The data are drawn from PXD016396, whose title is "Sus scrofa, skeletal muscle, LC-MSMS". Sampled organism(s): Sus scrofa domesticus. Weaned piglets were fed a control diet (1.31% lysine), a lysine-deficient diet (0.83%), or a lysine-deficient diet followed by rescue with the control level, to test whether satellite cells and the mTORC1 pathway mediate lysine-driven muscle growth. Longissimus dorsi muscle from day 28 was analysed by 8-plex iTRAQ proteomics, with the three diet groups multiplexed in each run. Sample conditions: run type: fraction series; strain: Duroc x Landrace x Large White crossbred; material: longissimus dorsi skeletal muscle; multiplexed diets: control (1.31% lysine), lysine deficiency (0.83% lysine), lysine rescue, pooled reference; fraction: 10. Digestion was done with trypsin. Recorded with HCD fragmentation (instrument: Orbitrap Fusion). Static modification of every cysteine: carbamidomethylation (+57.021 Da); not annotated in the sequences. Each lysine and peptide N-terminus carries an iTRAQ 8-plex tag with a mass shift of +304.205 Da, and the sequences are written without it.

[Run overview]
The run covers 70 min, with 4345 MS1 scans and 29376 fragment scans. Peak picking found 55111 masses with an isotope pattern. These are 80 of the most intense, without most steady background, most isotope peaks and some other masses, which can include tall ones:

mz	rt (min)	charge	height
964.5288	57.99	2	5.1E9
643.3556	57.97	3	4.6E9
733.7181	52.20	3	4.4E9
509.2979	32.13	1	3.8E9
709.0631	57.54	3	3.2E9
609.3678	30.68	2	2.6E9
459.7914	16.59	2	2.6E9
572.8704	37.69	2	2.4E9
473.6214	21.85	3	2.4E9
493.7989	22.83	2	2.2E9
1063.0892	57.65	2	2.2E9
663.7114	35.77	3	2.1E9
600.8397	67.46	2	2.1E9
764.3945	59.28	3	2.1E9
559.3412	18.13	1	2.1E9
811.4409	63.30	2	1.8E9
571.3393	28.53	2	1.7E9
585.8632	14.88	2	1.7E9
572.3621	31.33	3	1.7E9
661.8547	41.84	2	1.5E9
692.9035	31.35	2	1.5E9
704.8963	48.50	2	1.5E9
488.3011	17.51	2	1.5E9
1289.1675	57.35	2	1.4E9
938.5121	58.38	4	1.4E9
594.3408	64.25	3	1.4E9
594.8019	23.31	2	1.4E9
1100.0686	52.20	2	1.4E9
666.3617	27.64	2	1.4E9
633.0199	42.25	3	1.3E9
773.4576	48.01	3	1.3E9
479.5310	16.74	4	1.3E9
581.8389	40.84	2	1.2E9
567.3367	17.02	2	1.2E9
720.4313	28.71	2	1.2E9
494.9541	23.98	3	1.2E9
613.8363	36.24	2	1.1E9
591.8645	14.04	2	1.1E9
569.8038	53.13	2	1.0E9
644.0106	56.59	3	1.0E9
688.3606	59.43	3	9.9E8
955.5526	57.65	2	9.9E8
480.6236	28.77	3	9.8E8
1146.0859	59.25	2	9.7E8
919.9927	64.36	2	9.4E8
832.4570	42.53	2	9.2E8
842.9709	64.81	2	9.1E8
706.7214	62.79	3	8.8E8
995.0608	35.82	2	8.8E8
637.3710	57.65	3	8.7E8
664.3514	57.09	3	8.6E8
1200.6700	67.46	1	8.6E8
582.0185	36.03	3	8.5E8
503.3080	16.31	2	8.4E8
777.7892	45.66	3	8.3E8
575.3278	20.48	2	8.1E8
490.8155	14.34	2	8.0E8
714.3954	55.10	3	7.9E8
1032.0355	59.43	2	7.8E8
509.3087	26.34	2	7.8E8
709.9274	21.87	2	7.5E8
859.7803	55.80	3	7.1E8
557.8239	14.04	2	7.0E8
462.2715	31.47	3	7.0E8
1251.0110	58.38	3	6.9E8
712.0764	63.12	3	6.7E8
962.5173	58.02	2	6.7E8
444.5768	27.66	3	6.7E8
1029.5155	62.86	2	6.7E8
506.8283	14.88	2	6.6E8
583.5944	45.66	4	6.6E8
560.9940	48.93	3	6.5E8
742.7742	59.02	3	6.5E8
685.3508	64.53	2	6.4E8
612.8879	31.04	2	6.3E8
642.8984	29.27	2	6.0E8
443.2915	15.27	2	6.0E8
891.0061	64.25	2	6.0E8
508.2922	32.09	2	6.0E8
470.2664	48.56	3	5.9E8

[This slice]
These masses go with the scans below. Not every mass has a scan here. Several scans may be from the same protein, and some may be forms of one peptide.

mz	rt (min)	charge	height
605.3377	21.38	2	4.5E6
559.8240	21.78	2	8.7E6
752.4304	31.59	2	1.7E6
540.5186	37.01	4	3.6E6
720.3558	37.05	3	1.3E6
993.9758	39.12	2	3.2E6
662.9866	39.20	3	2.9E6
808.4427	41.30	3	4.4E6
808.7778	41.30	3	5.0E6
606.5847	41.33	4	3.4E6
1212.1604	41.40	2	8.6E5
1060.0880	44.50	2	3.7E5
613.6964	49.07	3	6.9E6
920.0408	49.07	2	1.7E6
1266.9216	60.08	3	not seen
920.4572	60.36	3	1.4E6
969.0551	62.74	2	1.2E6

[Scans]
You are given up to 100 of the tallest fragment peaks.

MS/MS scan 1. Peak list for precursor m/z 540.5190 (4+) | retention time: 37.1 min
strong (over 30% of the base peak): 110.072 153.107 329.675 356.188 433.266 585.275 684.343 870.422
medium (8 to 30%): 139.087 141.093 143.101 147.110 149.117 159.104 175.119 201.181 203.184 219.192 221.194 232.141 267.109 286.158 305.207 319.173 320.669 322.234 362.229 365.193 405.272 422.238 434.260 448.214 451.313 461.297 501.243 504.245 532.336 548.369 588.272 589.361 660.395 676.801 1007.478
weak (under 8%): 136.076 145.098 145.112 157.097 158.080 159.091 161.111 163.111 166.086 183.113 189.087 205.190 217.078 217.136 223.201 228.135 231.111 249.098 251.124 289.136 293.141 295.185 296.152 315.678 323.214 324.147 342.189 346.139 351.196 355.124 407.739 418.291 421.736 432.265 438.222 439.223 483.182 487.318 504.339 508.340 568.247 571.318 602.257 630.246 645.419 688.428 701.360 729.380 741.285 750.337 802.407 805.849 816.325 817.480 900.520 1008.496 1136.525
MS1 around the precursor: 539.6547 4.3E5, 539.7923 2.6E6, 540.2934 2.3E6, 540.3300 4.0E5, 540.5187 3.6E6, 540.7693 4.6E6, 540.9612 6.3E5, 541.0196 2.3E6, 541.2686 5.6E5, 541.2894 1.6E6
Candidates:
1) QVQFSEEHWVHESGR - 99%
Source protein: Basement membrane-specific heparan sulfate proteoglycan core protein (A0A481BCW8)
Assignments:
- 110.072: Imm-H
- 159.091: Imm-W
- 175.119: y1
- 232.141: y2
- 293.141: y5²⁺
- 319.173: y3
- 405.272: a1
- 448.214: y4
- 483.182: SEEH internal
- 504.245: y8²⁺
- 532.336: b2
- 568.247: y5-NH3
- 585.275: y5
- 660.395: b3
- 676.801: y11²⁺
- 684.343: y6
- 750.337: y12²⁺
- 805.849: y13-NH3²⁺
- 870.422: y7
- 1007.478: y8
- 1136.525: y9

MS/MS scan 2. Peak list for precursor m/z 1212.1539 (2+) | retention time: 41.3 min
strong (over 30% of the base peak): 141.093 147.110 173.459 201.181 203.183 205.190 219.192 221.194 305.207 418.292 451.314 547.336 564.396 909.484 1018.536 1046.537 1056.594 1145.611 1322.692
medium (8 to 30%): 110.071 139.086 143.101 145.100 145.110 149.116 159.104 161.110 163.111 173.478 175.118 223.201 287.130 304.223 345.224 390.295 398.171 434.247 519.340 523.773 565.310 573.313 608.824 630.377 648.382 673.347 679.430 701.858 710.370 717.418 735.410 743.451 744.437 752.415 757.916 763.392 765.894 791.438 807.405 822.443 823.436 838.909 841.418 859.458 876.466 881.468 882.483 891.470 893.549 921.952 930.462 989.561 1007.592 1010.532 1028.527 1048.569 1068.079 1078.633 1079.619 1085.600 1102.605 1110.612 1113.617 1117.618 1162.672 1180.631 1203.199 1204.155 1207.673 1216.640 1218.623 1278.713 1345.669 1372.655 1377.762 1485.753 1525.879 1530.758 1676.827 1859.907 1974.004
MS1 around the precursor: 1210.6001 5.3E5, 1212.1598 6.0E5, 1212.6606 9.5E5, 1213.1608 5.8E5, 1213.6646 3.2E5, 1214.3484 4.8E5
Candidates:
1) IETSSSHVAEGQTLDLK - 99%
Source protein: Basement membrane-specific heparan sulfate proteoglycan core protein (A0A481BCW8)
Assignments:
- 110.071: Imm-H
- 390.295: a1
- 418.292: b1
- 451.314: y1
- 519.340: a2
- 547.336: b2
- 564.396: y2
- 573.313: b8²⁺
- 608.824: b9²⁺
- 630.377: b3-H2O
- 648.382: b3
- 673.347: b10²⁺
- 679.430: y3
- 701.858: b11²⁺
- 717.418: b4-H2O
- 735.410: b4
- 757.916: y11²⁺
- 765.894: b12²⁺
- 807.405: b13-H2O²⁺
- 822.443: b5
- 891.470: b6-H2O
- 893.549: y5
- 909.484: b6
- 921.952: b15-NH3²⁺
- 930.462: b15²⁺
- 1018.536: a7
- 1028.527: b7-H2O
- 1046.537: b7
- 1078.633: y7
- 1145.611: b8
- 1207.673: y8
- 1216.640: b9
- 1278.713: y9
- 1345.669: b10
- 1377.762: y10
- 1530.758: b12
- 1859.907: b15

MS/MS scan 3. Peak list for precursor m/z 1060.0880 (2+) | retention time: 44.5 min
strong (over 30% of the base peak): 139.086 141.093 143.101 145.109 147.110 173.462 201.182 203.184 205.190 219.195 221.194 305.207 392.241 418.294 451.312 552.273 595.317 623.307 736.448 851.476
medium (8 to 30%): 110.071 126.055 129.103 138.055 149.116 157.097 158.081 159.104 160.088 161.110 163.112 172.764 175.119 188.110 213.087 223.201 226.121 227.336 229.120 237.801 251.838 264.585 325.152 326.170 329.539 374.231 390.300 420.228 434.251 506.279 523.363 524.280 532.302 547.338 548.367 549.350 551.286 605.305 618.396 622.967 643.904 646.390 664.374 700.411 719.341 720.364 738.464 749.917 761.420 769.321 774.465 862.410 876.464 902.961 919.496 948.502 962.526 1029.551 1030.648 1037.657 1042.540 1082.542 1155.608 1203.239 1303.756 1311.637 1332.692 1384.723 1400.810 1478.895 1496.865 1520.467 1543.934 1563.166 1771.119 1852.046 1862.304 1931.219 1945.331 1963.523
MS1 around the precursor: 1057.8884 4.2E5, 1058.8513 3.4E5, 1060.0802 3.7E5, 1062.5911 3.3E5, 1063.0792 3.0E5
Candidates:
1) SCAPPPQLLN[Deamidated]GEVK - 99%
Source protein: Complement factor H (CFH, A0A8D0X6H7)
Assignments:
- 392.241: b1
- 451.312: y1
- 524.280: a2
- 552.273: b2
- 595.317: a3
- 605.305: b3-H2O
- 623.307: b3
- 646.390: PPPQLL internal
- 700.411: y10²⁺
- 720.364: b4
- 736.448: y4
- 851.476: y5
- 1042.540: b7
- 1155.608: b8
- 1496.865: y11

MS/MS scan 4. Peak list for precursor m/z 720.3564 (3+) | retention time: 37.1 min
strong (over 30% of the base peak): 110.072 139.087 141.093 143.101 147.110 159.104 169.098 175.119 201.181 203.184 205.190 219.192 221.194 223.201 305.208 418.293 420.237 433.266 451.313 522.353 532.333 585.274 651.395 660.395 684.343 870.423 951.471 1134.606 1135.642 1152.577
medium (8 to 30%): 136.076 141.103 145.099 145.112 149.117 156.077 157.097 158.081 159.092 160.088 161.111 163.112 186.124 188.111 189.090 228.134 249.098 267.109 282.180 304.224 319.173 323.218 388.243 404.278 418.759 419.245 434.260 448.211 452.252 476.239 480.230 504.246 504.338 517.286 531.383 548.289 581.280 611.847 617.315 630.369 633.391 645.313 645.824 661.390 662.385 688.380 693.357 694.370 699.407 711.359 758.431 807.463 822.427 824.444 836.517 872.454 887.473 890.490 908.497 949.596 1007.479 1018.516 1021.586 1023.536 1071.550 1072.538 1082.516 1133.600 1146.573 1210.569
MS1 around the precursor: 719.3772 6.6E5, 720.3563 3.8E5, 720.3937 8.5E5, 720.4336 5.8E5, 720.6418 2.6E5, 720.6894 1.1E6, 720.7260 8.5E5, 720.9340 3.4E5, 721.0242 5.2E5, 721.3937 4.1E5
Same neutral mass as scan 1, in a different charge state and at about the same time. Recurring here: that scan's y1, y3, y4, y5, y6, y7, y8 and y8²⁺.
Candidates:
1) QVQFSEEHWVHESGR - 99%
Source protein: Basement membrane-specific heparan sulfate proteoglycan core protein (A0A481BCW8)
Assignments:
- 110.072: Imm-H
- 159.092: Imm-W
- 160.088: y3²⁺
- 175.119: y1
- 319.173: y3
- 433.266: b1
- 448.211: y4
- 504.246: y8²⁺
- 504.338: a2
- 532.333: b2
- 585.274: y5
- 645.313: b8²⁺
- 660.395: b3
- 684.343: y6
- 807.463: b4
- 870.423: y7
- 1007.479: y8
- 1023.536: b6
- 1152.577: b7

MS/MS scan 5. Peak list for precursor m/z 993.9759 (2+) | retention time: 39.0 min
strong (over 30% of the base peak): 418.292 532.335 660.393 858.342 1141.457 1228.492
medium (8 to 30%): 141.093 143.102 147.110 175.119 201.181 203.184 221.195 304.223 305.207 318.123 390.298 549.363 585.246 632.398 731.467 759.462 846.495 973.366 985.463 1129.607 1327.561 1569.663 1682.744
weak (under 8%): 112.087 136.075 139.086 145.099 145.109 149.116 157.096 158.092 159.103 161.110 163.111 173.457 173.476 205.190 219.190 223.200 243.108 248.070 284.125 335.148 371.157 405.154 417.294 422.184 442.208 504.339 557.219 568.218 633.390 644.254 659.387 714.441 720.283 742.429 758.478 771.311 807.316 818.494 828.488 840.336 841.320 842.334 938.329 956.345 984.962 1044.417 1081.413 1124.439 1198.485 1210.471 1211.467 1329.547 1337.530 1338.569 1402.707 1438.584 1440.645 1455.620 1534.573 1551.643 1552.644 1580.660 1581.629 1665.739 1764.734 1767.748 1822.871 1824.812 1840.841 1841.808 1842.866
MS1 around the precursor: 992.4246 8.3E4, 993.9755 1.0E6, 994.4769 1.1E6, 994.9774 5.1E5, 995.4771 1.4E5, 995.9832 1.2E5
Candidates:
1) LNQVSPADSGEYSCR - 99%
Source protein: Basement membrane-specific heparan sulfate proteoglycan core protein (A0A481BCW8)
Assignments:
- 112.087: Imm-R-NH3
- 136.075: Imm-Y
- 158.092: y1-NH3
- 175.119: y1
- 243.108: NQ internal
- 248.070: SC internal
- 284.125: PAD internal
- 318.123: y2-NH3
- 335.148: y2
- 371.157: SPAD internal
- 390.298: a1
- 405.154: y3-NH3
- 418.292: b1
- 422.184: y3
- 504.339: a2
- 532.335: b2
- 557.219: PADSGE internal
- 568.218: y4-NH3
- 585.246: y4
- 632.398: a3
- 660.393: b3
- 731.467: a4
- 742.429: b4-NH3
- 759.462: b4
- 771.311: y6
- 828.488: b5-H2O
- 840.336: y7-H2O
- 841.320: y7-NH3
- 846.495: b5
- 858.342: y7
- 956.345: y8-NH3
- 973.366: y8
- 984.962: prec-H2O²⁺
- 985.463: prec-NH3²⁺
- 1044.417: y9
- 1124.439: y10-NH3
- 1129.607: b8
- 1141.457: y10
- 1210.471: y11-H2O
- 1211.467: y11-NH3
- 1228.492: y11
- 1327.561: y12
- 1402.707: b11
- 1438.584: y13-NH3
- 1455.620: y13
- 1551.643: y14-H2O
- 1552.644: y14-NH3
- 1569.663: y14

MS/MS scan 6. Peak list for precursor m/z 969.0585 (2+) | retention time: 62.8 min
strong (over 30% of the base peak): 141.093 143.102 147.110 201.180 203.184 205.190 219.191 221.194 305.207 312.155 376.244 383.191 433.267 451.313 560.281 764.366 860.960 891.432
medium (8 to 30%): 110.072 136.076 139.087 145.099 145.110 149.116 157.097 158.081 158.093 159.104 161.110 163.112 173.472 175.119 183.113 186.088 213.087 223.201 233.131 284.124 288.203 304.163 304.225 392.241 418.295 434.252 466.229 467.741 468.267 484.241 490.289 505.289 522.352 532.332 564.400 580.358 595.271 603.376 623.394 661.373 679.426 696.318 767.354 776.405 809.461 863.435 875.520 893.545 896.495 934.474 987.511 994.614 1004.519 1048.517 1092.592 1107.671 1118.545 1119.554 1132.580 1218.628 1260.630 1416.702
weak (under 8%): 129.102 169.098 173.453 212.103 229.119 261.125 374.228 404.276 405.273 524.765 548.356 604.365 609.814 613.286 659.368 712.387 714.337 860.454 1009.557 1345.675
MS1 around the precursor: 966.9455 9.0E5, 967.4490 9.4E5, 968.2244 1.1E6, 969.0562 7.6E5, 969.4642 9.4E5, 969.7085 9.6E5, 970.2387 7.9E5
Candidates:
1) QVEDDIQQLLK - 99%
Source protein: 26S proteasome regulatory subunit 7 (PSMC2, A0A8D0VT21)
Assignments:
- 405.273: a1
- 433.267: b1
- 451.313: y1
- 532.332: b2
- 564.400: y2
- 661.373: b3
- 776.405: b4
- 863.435: a5
- 891.432: b5
- 987.511: b6-NH3
- 1004.519: b6
- 1132.580: b7
- 1260.630: b8

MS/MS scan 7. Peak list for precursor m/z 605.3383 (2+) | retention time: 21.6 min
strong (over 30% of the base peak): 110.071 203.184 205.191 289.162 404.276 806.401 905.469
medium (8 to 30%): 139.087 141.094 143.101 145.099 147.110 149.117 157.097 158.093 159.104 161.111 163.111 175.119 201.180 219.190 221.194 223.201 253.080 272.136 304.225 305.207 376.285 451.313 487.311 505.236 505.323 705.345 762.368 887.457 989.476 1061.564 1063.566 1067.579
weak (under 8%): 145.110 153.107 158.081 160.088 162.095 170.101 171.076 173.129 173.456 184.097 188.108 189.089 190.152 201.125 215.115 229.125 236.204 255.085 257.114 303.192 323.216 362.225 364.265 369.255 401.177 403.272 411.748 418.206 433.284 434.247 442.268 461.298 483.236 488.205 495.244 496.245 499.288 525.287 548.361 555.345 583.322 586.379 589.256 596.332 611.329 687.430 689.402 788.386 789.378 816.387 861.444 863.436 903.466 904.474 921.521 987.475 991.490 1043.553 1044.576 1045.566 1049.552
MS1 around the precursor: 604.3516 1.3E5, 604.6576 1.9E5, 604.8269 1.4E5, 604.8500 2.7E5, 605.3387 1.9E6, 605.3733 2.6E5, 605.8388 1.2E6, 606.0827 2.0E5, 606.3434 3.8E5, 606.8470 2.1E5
Candidates:
1) VTVTSEGGR - 99%
Source protein: Basement membrane-specific heparan sulfate proteoglycan core protein (A0A481BCW8)
Assignments:
- 158.093: y1-NH3
- 175.119: y1
- 215.115: y2-NH3
- 272.136: y3-NH3
- 289.162: y3
- 376.285: a1
- 401.177: y4-NH3
- 404.276: b1
- 418.206: y4
- 488.205: y5-NH3
- 505.236: y5
- 505.323: b2
- 589.256: y6-NH3
- 596.332: prec-H2O²⁺
- 687.430: b4-H2O
- 788.386: y8-H2O
- 789.378: y8-NH3
- 806.401: y8
- 921.521: b6

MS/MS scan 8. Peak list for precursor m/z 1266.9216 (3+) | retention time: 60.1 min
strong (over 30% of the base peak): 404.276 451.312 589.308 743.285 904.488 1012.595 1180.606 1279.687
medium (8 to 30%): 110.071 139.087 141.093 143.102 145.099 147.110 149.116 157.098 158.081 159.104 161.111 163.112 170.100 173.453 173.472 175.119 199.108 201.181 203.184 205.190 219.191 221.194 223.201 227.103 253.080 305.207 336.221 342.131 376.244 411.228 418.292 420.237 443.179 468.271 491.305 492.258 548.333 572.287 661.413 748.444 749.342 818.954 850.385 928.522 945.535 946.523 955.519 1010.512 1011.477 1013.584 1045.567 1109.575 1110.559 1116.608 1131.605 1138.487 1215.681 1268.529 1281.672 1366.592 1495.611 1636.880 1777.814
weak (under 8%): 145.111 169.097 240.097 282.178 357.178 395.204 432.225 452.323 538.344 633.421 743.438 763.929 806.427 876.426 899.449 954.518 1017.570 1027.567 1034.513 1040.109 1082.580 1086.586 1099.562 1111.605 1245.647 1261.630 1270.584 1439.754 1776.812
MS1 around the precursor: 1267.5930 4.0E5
Candidates:
1) VSGISM[Oxidation]DVAVPEDTGQDPALEVEQCTCPPGYR picked at isotope +1 - 98%
Source protein: Basement membrane-specific heparan sulfate proteoglycan core protein (A0A481BCW8)
Assignments:
- 175.119: y1
- 282.178: PAL internal
- 342.131: PED internal
- 357.178: VEQ internal
- 395.204: y3
- 404.276: b1
- 443.179: PEDT internal
- 491.305: b2
- 492.258: y4
- 548.333: b3
- 572.287: y5-NH3
- 589.308: y5
- 633.421: a4
- 661.413: b4
- 748.444: b5
- 749.342: y6
- 850.385: y7
- 1010.512: b7
- 1109.575: b8
- 1138.487: y9
- 1180.606: b9
- 1215.681: b10-CH4SO
- 1279.687: b10
- 1366.592: y11
- 1495.611: y12
- 1776.812: y15
- 1777.814: y15+i

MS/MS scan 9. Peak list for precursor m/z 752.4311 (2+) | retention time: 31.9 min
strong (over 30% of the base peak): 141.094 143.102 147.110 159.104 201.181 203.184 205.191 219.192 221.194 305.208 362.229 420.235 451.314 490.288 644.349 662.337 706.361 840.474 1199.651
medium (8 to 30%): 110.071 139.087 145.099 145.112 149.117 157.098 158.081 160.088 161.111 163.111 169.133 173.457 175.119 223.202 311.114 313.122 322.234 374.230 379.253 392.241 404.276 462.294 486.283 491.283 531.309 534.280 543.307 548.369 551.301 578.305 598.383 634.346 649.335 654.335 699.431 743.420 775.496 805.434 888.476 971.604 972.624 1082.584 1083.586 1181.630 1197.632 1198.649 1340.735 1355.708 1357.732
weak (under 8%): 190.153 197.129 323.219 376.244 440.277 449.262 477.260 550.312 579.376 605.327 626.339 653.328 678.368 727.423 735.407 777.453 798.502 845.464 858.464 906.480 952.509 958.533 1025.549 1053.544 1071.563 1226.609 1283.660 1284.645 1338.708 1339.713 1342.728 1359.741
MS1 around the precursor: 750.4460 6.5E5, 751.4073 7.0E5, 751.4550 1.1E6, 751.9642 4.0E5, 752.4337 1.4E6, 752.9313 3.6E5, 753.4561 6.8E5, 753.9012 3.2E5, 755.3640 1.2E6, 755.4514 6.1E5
Candidates:
1) SGEQVTFK - 90%
Source protein: Complement factor H (CFH, A0A8D0X6H7)
Assignments:
- 305.208: cleaved tag
- 392.241: b1
- 449.262: b2
- 451.314: y1
- 550.312: a3
- 578.305: b3
- 598.383: y2
- 678.368: a4
- 699.431: y3
- 706.361: b4
- 743.420: prec-H2O²⁺
- 798.502: y4
- 805.434: b5
- 888.476: b6-H2O
- 906.480: b6
- 1025.549: a7
- 1053.544: b7

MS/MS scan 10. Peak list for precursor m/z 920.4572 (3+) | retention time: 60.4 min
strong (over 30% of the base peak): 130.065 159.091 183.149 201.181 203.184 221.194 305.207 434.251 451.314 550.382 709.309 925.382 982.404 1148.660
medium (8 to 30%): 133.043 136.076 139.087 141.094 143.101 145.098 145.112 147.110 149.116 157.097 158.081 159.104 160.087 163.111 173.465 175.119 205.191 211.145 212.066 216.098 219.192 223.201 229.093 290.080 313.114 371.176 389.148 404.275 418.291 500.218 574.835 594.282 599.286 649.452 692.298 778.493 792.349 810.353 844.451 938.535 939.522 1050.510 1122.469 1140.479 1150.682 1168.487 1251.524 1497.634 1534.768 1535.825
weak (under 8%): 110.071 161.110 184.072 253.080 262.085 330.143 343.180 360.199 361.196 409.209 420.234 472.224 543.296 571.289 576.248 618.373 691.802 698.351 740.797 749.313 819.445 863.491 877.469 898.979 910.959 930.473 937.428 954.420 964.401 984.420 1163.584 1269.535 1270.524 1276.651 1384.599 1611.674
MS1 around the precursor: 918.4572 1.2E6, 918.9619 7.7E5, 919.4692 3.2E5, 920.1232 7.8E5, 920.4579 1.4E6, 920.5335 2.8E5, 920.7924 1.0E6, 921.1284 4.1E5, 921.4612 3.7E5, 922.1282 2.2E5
Candidates:
1) ECDTN[Deamidated]GWTNNIPLCEVVK picked at isotope +1 - 90%
Source protein: Complement factor H (CFH, A0A8D0X6H7)
Assignments:
- 133.043: Imm-C(cam)
- 159.091: Imm-W
- 389.148: CEV internal
- 434.251: b1
- 451.314: y1
- 500.218: PLCE internal
- 550.382: y2
- 574.835: y7²⁺
- 594.282: b2
- 599.286: PLCEV internal
- 649.452: y3
- 698.351: PLCEVV internal
- 709.309: b3
- 778.493: y4
- 792.349: b4-H2O
- 810.353: b4
- 925.382: b5
- 938.535: y5
- 964.401: b6-H2O
- 982.404: b6
- 1148.660: y7
- 1168.487: b7
- 1251.524: b8-H2O
- 1269.535: b8
- 1497.634: b10

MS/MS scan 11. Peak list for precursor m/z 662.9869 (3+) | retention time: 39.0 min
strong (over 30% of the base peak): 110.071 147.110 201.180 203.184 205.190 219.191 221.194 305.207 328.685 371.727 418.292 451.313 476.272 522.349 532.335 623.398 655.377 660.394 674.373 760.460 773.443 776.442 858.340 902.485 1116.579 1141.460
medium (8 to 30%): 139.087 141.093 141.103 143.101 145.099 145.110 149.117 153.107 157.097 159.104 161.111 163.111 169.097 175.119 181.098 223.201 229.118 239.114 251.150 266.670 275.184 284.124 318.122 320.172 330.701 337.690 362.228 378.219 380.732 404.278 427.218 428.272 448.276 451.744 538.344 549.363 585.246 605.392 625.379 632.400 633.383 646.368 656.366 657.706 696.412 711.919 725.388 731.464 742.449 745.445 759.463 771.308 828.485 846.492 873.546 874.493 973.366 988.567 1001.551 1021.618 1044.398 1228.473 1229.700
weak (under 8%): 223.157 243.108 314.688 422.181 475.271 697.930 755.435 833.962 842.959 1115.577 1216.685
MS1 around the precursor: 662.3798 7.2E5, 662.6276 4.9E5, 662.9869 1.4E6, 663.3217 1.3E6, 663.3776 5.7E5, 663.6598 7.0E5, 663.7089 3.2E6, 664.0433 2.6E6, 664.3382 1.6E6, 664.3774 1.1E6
Same neutral mass as scan 5, at another charge and at about the same time. Recurring here: scan 5's y3, y4, y6, y7, y8, y9, y10 and y11.
Candidates:
1) LNQVSPADSGEYSCR - 99%
Source protein: Basement membrane-specific heparan sulfate proteoglycan core protein (A0A481BCW8)
Assignments:
- 175.119: y1
- 284.124: y4-H2O²⁺
- 318.122: y2-NH3
- 418.292: b1
- 422.181: y3
- 532.335: b2
- 585.246: y4
- 632.400: a3
- 660.394: b3
- 731.464: a4
- 742.449: b4-NH3
- 759.463: b4
- 771.308: y6
- 828.485: b5-H2O
- 846.492: b5
- 858.340: y7
- 973.366: y8
- 1044.398: y9
- 1141.460: y10
- 1228.473: y11
Another precursor seems to contribute: GNPTVEVDLHTAK, 3+, precursor 663.71. Ions: y1 451.313, b2 476.272, y3 623.398, b4 674.373, y4 760.460, b5 773.443, y5 873.546, b6 902.485, y6 988.567, b7 1001.551, b8 1116.579, y8 1216.685

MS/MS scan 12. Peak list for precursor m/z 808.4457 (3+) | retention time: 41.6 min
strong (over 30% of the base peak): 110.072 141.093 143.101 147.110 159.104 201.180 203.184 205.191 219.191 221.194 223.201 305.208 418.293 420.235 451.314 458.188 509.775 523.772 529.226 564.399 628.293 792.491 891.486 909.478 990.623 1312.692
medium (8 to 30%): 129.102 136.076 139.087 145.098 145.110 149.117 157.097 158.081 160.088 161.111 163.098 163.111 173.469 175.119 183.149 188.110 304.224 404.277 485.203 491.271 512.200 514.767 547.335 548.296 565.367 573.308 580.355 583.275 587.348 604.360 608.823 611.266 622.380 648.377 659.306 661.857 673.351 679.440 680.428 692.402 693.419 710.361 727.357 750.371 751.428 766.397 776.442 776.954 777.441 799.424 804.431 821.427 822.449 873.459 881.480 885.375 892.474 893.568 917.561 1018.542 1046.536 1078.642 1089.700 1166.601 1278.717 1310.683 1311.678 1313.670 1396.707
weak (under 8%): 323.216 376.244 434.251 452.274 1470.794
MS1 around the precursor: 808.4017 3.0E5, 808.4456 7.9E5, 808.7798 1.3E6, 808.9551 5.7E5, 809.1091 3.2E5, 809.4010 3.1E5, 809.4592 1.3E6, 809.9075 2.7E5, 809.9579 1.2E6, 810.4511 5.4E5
Same neutral mass as scan 2, in a different charge state and at about the same time. Shared peaks include scan 2's b8²⁺, b9²⁺, b10²⁺, y1, y2, y5, y7 and y9.
Candidates:
1) IETSSSHVAEGQTLDLK - 99%
Source protein: Basement membrane-specific heparan sulfate proteoglycan core protein (A0A481BCW8)
Assignments:
- 110.072: Imm-H
- 418.293: b1
- 451.314: y1
- 514.767: b7-H2O²⁺
- 523.772: b7²⁺
- 547.335: b2
- 564.399: y2
- 573.308: b8²⁺
- 608.823: b9²⁺
- 648.377: b3
- 673.351: b10²⁺
- 804.431: b5-H2O
- 822.449: b5
- 881.480: a6
- 893.568: y5
- 909.478: b6
- 1018.542: a7
- 1046.536: b7
- 1078.642: y7
- 1278.717: y9

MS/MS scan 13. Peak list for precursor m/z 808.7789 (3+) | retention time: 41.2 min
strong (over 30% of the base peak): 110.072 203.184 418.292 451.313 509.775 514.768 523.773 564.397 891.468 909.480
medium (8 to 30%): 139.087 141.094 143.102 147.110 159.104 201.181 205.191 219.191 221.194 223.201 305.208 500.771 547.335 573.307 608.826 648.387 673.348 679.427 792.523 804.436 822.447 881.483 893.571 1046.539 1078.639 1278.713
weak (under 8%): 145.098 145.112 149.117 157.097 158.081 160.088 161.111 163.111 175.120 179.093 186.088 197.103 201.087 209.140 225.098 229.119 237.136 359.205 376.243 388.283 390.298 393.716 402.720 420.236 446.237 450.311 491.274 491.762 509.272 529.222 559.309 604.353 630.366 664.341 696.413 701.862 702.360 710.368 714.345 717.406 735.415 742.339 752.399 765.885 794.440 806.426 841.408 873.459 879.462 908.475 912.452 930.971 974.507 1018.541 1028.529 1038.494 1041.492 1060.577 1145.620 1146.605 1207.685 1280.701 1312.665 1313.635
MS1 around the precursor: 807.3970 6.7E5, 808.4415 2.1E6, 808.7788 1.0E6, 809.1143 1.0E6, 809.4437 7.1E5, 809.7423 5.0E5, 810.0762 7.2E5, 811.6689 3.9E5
Candidates:
1) IETSSSHVAEGQTLDLK picked at isotope +1 - 99%
Source protein: Basement membrane-specific heparan sulfate proteoglycan core protein (A0A481BCW8)
Assignments:
- 110.072: Imm-H
- 186.088: GQ internal
- 197.103: SH-CO internal
- 201.087: AE internal
- 209.140: HV-CO internal
- 225.098: SH internal
- 229.119: LD internal
- 237.136: HV internal
- 390.298: a1
- 418.292: b1
- 451.313: y1
- 514.768: b7-H2O²⁺
- 523.773: b7²⁺
- 547.335: b2
- 564.397: y2
- 573.307: b8²⁺
- 604.353: y8²⁺
- 608.826: b9²⁺
- 630.366: b3-H2O
- 648.387: b3
- 664.341: b10-H2O²⁺
- 673.348: b10²⁺
- 679.427: y3
- 701.862: b11²⁺
- 702.360: b11²⁺+i
- 717.406: b4-H2O
- 735.415: b4
- 765.885: b12²⁺
- 792.523: y4
- 804.436: b5-H2O
- 822.447: b5
- 879.462: y14-H2O²⁺
- 881.483: a6
- 891.468: b6-H2O
- 893.571: y5
- 909.480: b6
- 1018.541: a7
- 1028.529: b7-H2O
- 1046.539: b7
- 1078.639: y7
- 1145.620: b8
- 1207.685: y8
- 1278.713: y9

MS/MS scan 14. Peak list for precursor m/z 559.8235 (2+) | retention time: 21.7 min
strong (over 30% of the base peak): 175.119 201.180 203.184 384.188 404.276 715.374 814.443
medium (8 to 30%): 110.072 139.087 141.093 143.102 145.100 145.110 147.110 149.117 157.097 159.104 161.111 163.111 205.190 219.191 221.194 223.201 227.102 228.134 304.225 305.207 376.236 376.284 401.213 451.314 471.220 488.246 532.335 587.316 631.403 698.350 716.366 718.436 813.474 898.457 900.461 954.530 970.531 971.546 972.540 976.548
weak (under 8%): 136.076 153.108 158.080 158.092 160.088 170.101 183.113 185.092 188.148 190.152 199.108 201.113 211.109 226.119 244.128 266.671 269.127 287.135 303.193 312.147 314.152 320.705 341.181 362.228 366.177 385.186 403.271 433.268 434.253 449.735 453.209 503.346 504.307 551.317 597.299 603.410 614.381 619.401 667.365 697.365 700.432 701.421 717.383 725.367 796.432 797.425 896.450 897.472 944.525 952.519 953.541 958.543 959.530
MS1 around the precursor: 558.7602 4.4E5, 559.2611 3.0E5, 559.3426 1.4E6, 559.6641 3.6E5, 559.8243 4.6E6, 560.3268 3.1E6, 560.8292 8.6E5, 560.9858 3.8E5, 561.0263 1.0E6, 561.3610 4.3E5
Candidates:
1) VQVSPER - 98%
Source protein: Basement membrane-specific heparan sulfate proteoglycan core protein (A0A481BCW8)
Assignments:
- 158.092: y1-NH3
- 175.119: y1
- 287.135: y2-NH3
- 376.284: a1
- 384.188: y3-NH3
- 401.213: y3
- 404.276: b1
- 471.220: y4-NH3
- 488.246: y4
- 532.335: b2
- 551.317: prec-NH3²⁺
- 587.316: y5
- 603.410: a3
- 614.381: b3-NH3
- 631.403: b3
- 697.365: y6-H2O
- 698.350: y6-NH3
- 700.432: b4-H2O
- 701.421: b4-NH3
- 715.374: y6
- 718.436: b4
- 944.525: b6

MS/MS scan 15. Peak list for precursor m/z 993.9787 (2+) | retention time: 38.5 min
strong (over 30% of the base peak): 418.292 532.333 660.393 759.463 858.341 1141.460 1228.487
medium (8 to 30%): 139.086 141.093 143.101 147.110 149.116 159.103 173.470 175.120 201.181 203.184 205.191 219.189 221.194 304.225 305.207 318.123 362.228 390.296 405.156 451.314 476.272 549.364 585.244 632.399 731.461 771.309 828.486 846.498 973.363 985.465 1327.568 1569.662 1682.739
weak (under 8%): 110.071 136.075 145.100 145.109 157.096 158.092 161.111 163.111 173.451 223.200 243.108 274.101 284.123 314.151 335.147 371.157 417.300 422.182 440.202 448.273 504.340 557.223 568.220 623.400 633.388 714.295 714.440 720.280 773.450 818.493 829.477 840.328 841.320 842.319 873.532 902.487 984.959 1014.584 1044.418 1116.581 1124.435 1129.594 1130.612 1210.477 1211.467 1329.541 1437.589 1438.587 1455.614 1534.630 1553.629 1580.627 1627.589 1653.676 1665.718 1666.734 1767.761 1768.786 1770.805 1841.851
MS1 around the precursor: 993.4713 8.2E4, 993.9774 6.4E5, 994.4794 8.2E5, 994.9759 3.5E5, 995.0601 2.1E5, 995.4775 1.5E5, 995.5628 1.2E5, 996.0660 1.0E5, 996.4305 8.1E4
The same neutral mass as scan 11, in a different charge state. Recurring here: that scan's y3, y4, y6, y7, y8, y9, y10 and y11.
Candidates:
1) LNQVSPADSGEYSCR - 99%
Source protein: Basement membrane-specific heparan sulfate proteoglycan core protein (A0A481BCW8)
Assignments:
- 136.075: Imm-Y
- 158.092: y1-NH3
- 175.120: y1
- 243.108: NQ internal
- 274.101: ADS internal
- 284.123: PAD internal
- 318.123: y2-NH3
- 335.147: y2
- 371.157: SPAD internal
- 390.296: a1
- 405.156: y3-NH3
- 418.292: b1
- 422.182: y3
- 504.340: a2
- 532.333: b2
- 557.223: PADSGE internal
- 568.220: y4-NH3
- 585.244: y4
- 632.399: a3
- 660.393: b3
- 714.295: y5
- 759.463: b4
- 771.309: y6
- 828.486: b5-H2O
- 829.477: b5-NH3
- 840.328: y7-H2O
- 841.320: y7-NH3
- 842.319: y7-NH3+i
- 846.498: b5
- 858.341: y7
- 973.363: y8
- 984.959: prec-H2O²⁺
- 985.465: prec-NH3²⁺
- 1014.584: b7
- 1044.418: y9
- 1124.435: y10-NH3
- 1129.594: b8
- 1141.460: y10
- 1210.477: y11-H2O
- 1211.467: y11-NH3
- 1228.487: y11
- 1327.568: y12
- 1437.589: y13-H2O
- 1438.587: y13-NH3
- 1455.614: y13
- 1569.662: y14

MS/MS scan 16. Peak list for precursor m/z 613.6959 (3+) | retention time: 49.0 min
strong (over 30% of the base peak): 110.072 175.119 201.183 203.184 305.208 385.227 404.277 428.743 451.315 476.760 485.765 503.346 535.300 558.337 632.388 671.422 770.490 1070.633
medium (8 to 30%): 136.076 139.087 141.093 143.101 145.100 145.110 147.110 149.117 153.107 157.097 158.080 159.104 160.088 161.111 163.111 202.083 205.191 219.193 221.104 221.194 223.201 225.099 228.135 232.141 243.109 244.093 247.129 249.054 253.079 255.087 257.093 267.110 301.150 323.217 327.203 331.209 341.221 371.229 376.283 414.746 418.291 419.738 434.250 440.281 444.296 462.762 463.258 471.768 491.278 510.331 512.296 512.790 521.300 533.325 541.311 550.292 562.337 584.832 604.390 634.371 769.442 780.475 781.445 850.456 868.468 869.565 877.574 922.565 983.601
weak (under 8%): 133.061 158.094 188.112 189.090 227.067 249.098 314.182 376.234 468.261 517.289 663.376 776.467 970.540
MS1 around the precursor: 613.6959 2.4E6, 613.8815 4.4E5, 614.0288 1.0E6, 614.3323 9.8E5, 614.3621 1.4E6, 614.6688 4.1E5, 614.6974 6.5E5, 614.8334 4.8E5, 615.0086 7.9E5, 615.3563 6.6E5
Candidates:
1) VVEHSNVVINLVGR - 99%
Source protein: NADH dehydrogenase [ubiquinone] 1 alpha subcomplex subunit 9, mitochondrial (NDUFA9, A0A287AE88)
Assignments:
- 110.072: Imm-H
- 157.097: VG internal
- 158.094: y1-NH3
- 175.119: y1
- 202.083: SN internal
- 225.099: HS internal
- 228.135: IN internal
- 232.141: y2
- 249.098: EH-H2O internal
- 267.110: EH internal
- 301.150: SNV internal
- 314.182: y3-NH3
- 327.203: VIN internal
- 331.209: y3
- 341.221: INL internal
- 376.283: a1
- 385.227: b4²⁺
- 404.277: b1
- 419.738: b5-H2O²⁺
- 428.743: b5²⁺
- 444.296: y4
- 476.760: b6-H2O²⁺
- 485.765: b6²⁺
- 503.346: b2
- 535.300: b7²⁺
- 541.311: y5-NH3
- 558.337: y5
- 584.832: b8²⁺
- 604.390: a3
- 632.388: b3
- 671.422: y6
- 769.442: b4
- 770.490: y7
- 869.565: y8
- 970.540: b6
- 983.601: y9
- 1070.633: y10

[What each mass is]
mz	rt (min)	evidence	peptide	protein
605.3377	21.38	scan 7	VTVTSEGGR	Basement membrane-specific heparan sulfate proteoglycan core protein (A0A481BCW8)
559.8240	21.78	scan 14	VQVSPER	Basement membrane-specific heparan sulfate proteoglycan core protein (A0A481BCW8)
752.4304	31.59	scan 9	SGEQVTFK	CFH
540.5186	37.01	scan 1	QVQFSEEHWVHESGR	Basement membrane-specific heparan sulfate proteoglycan core protein (A0A481BCW8)
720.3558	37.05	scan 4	QVQFSEEHWVHESGR	Basement membrane-specific heparan sulfate proteoglycan core protein (A0A481BCW8)
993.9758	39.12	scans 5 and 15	LNQVSPADSGEYSCR	Basement membrane-specific heparan sulfate proteoglycan core protein (A0A481BCW8)
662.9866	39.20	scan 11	LNQVSPADSGEYSCR	Basement membrane-specific heparan sulfate proteoglycan core protein (A0A481BCW8)
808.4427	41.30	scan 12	IETSSSHVAEGQTLDLK	Basement membrane-specific heparan sulfate proteoglycan core protein (A0A481BCW8)
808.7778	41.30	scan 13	IETSSSHVAEGQTLDLK picked at isotope +1	Basement membrane-specific heparan sulfate proteoglycan core protein (A0A481BCW8)
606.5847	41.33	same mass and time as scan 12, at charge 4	IETSSSHVAEGQTLDLK	Basement membrane-specific heparan sulfate proteoglycan core protein (A0A481BCW8)
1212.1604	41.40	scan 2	IETSSSHVAEGQTLDLK	Basement membrane-specific heparan sulfate proteoglycan core protein (A0A481BCW8)
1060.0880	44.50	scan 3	SCAPPPQLLN[Deamidated]GEVK	CFH
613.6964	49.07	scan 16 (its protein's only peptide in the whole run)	VVEHSNVVINLVGR	NDUFA9 (rests on one peptide)
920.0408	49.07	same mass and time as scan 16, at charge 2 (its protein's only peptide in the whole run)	VVEHSNVVINLVGR	NDUFA9 (rests on one peptide)
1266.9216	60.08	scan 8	VSGISM[Oxidation]DVAVPEDTGQDPALEVEQCTCPPGYR picked at isotope +1	Basement membrane-specific heparan sulfate proteoglycan core protein (A0A481BCW8)
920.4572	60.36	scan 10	ECDTN[Deamidated]GWTNNIPLCEVVK picked at isotope +1	CFH
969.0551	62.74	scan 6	QVEDDIQQLLK	PSMC2

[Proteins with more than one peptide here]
- Scans 1, 2, 4, 5, 7, 8, 11, 12, 13, 14 and 15: 6 peptides of Basement membrane-specific heparan sulfate proteoglycan core protein (A0A481BCW8). These scans cover residues 456-464, 664-678, 1105-1136, 1962-1968, 2844-2860 and 2893-2907 of its 4403 residues.
- Scans 3, 9 and 10: 3 peptides of Complement factor H (CFH, A0A8D0X6H7). These scans cover residues 128-145, 628-641 and 1016-1023 of its 1485 residues.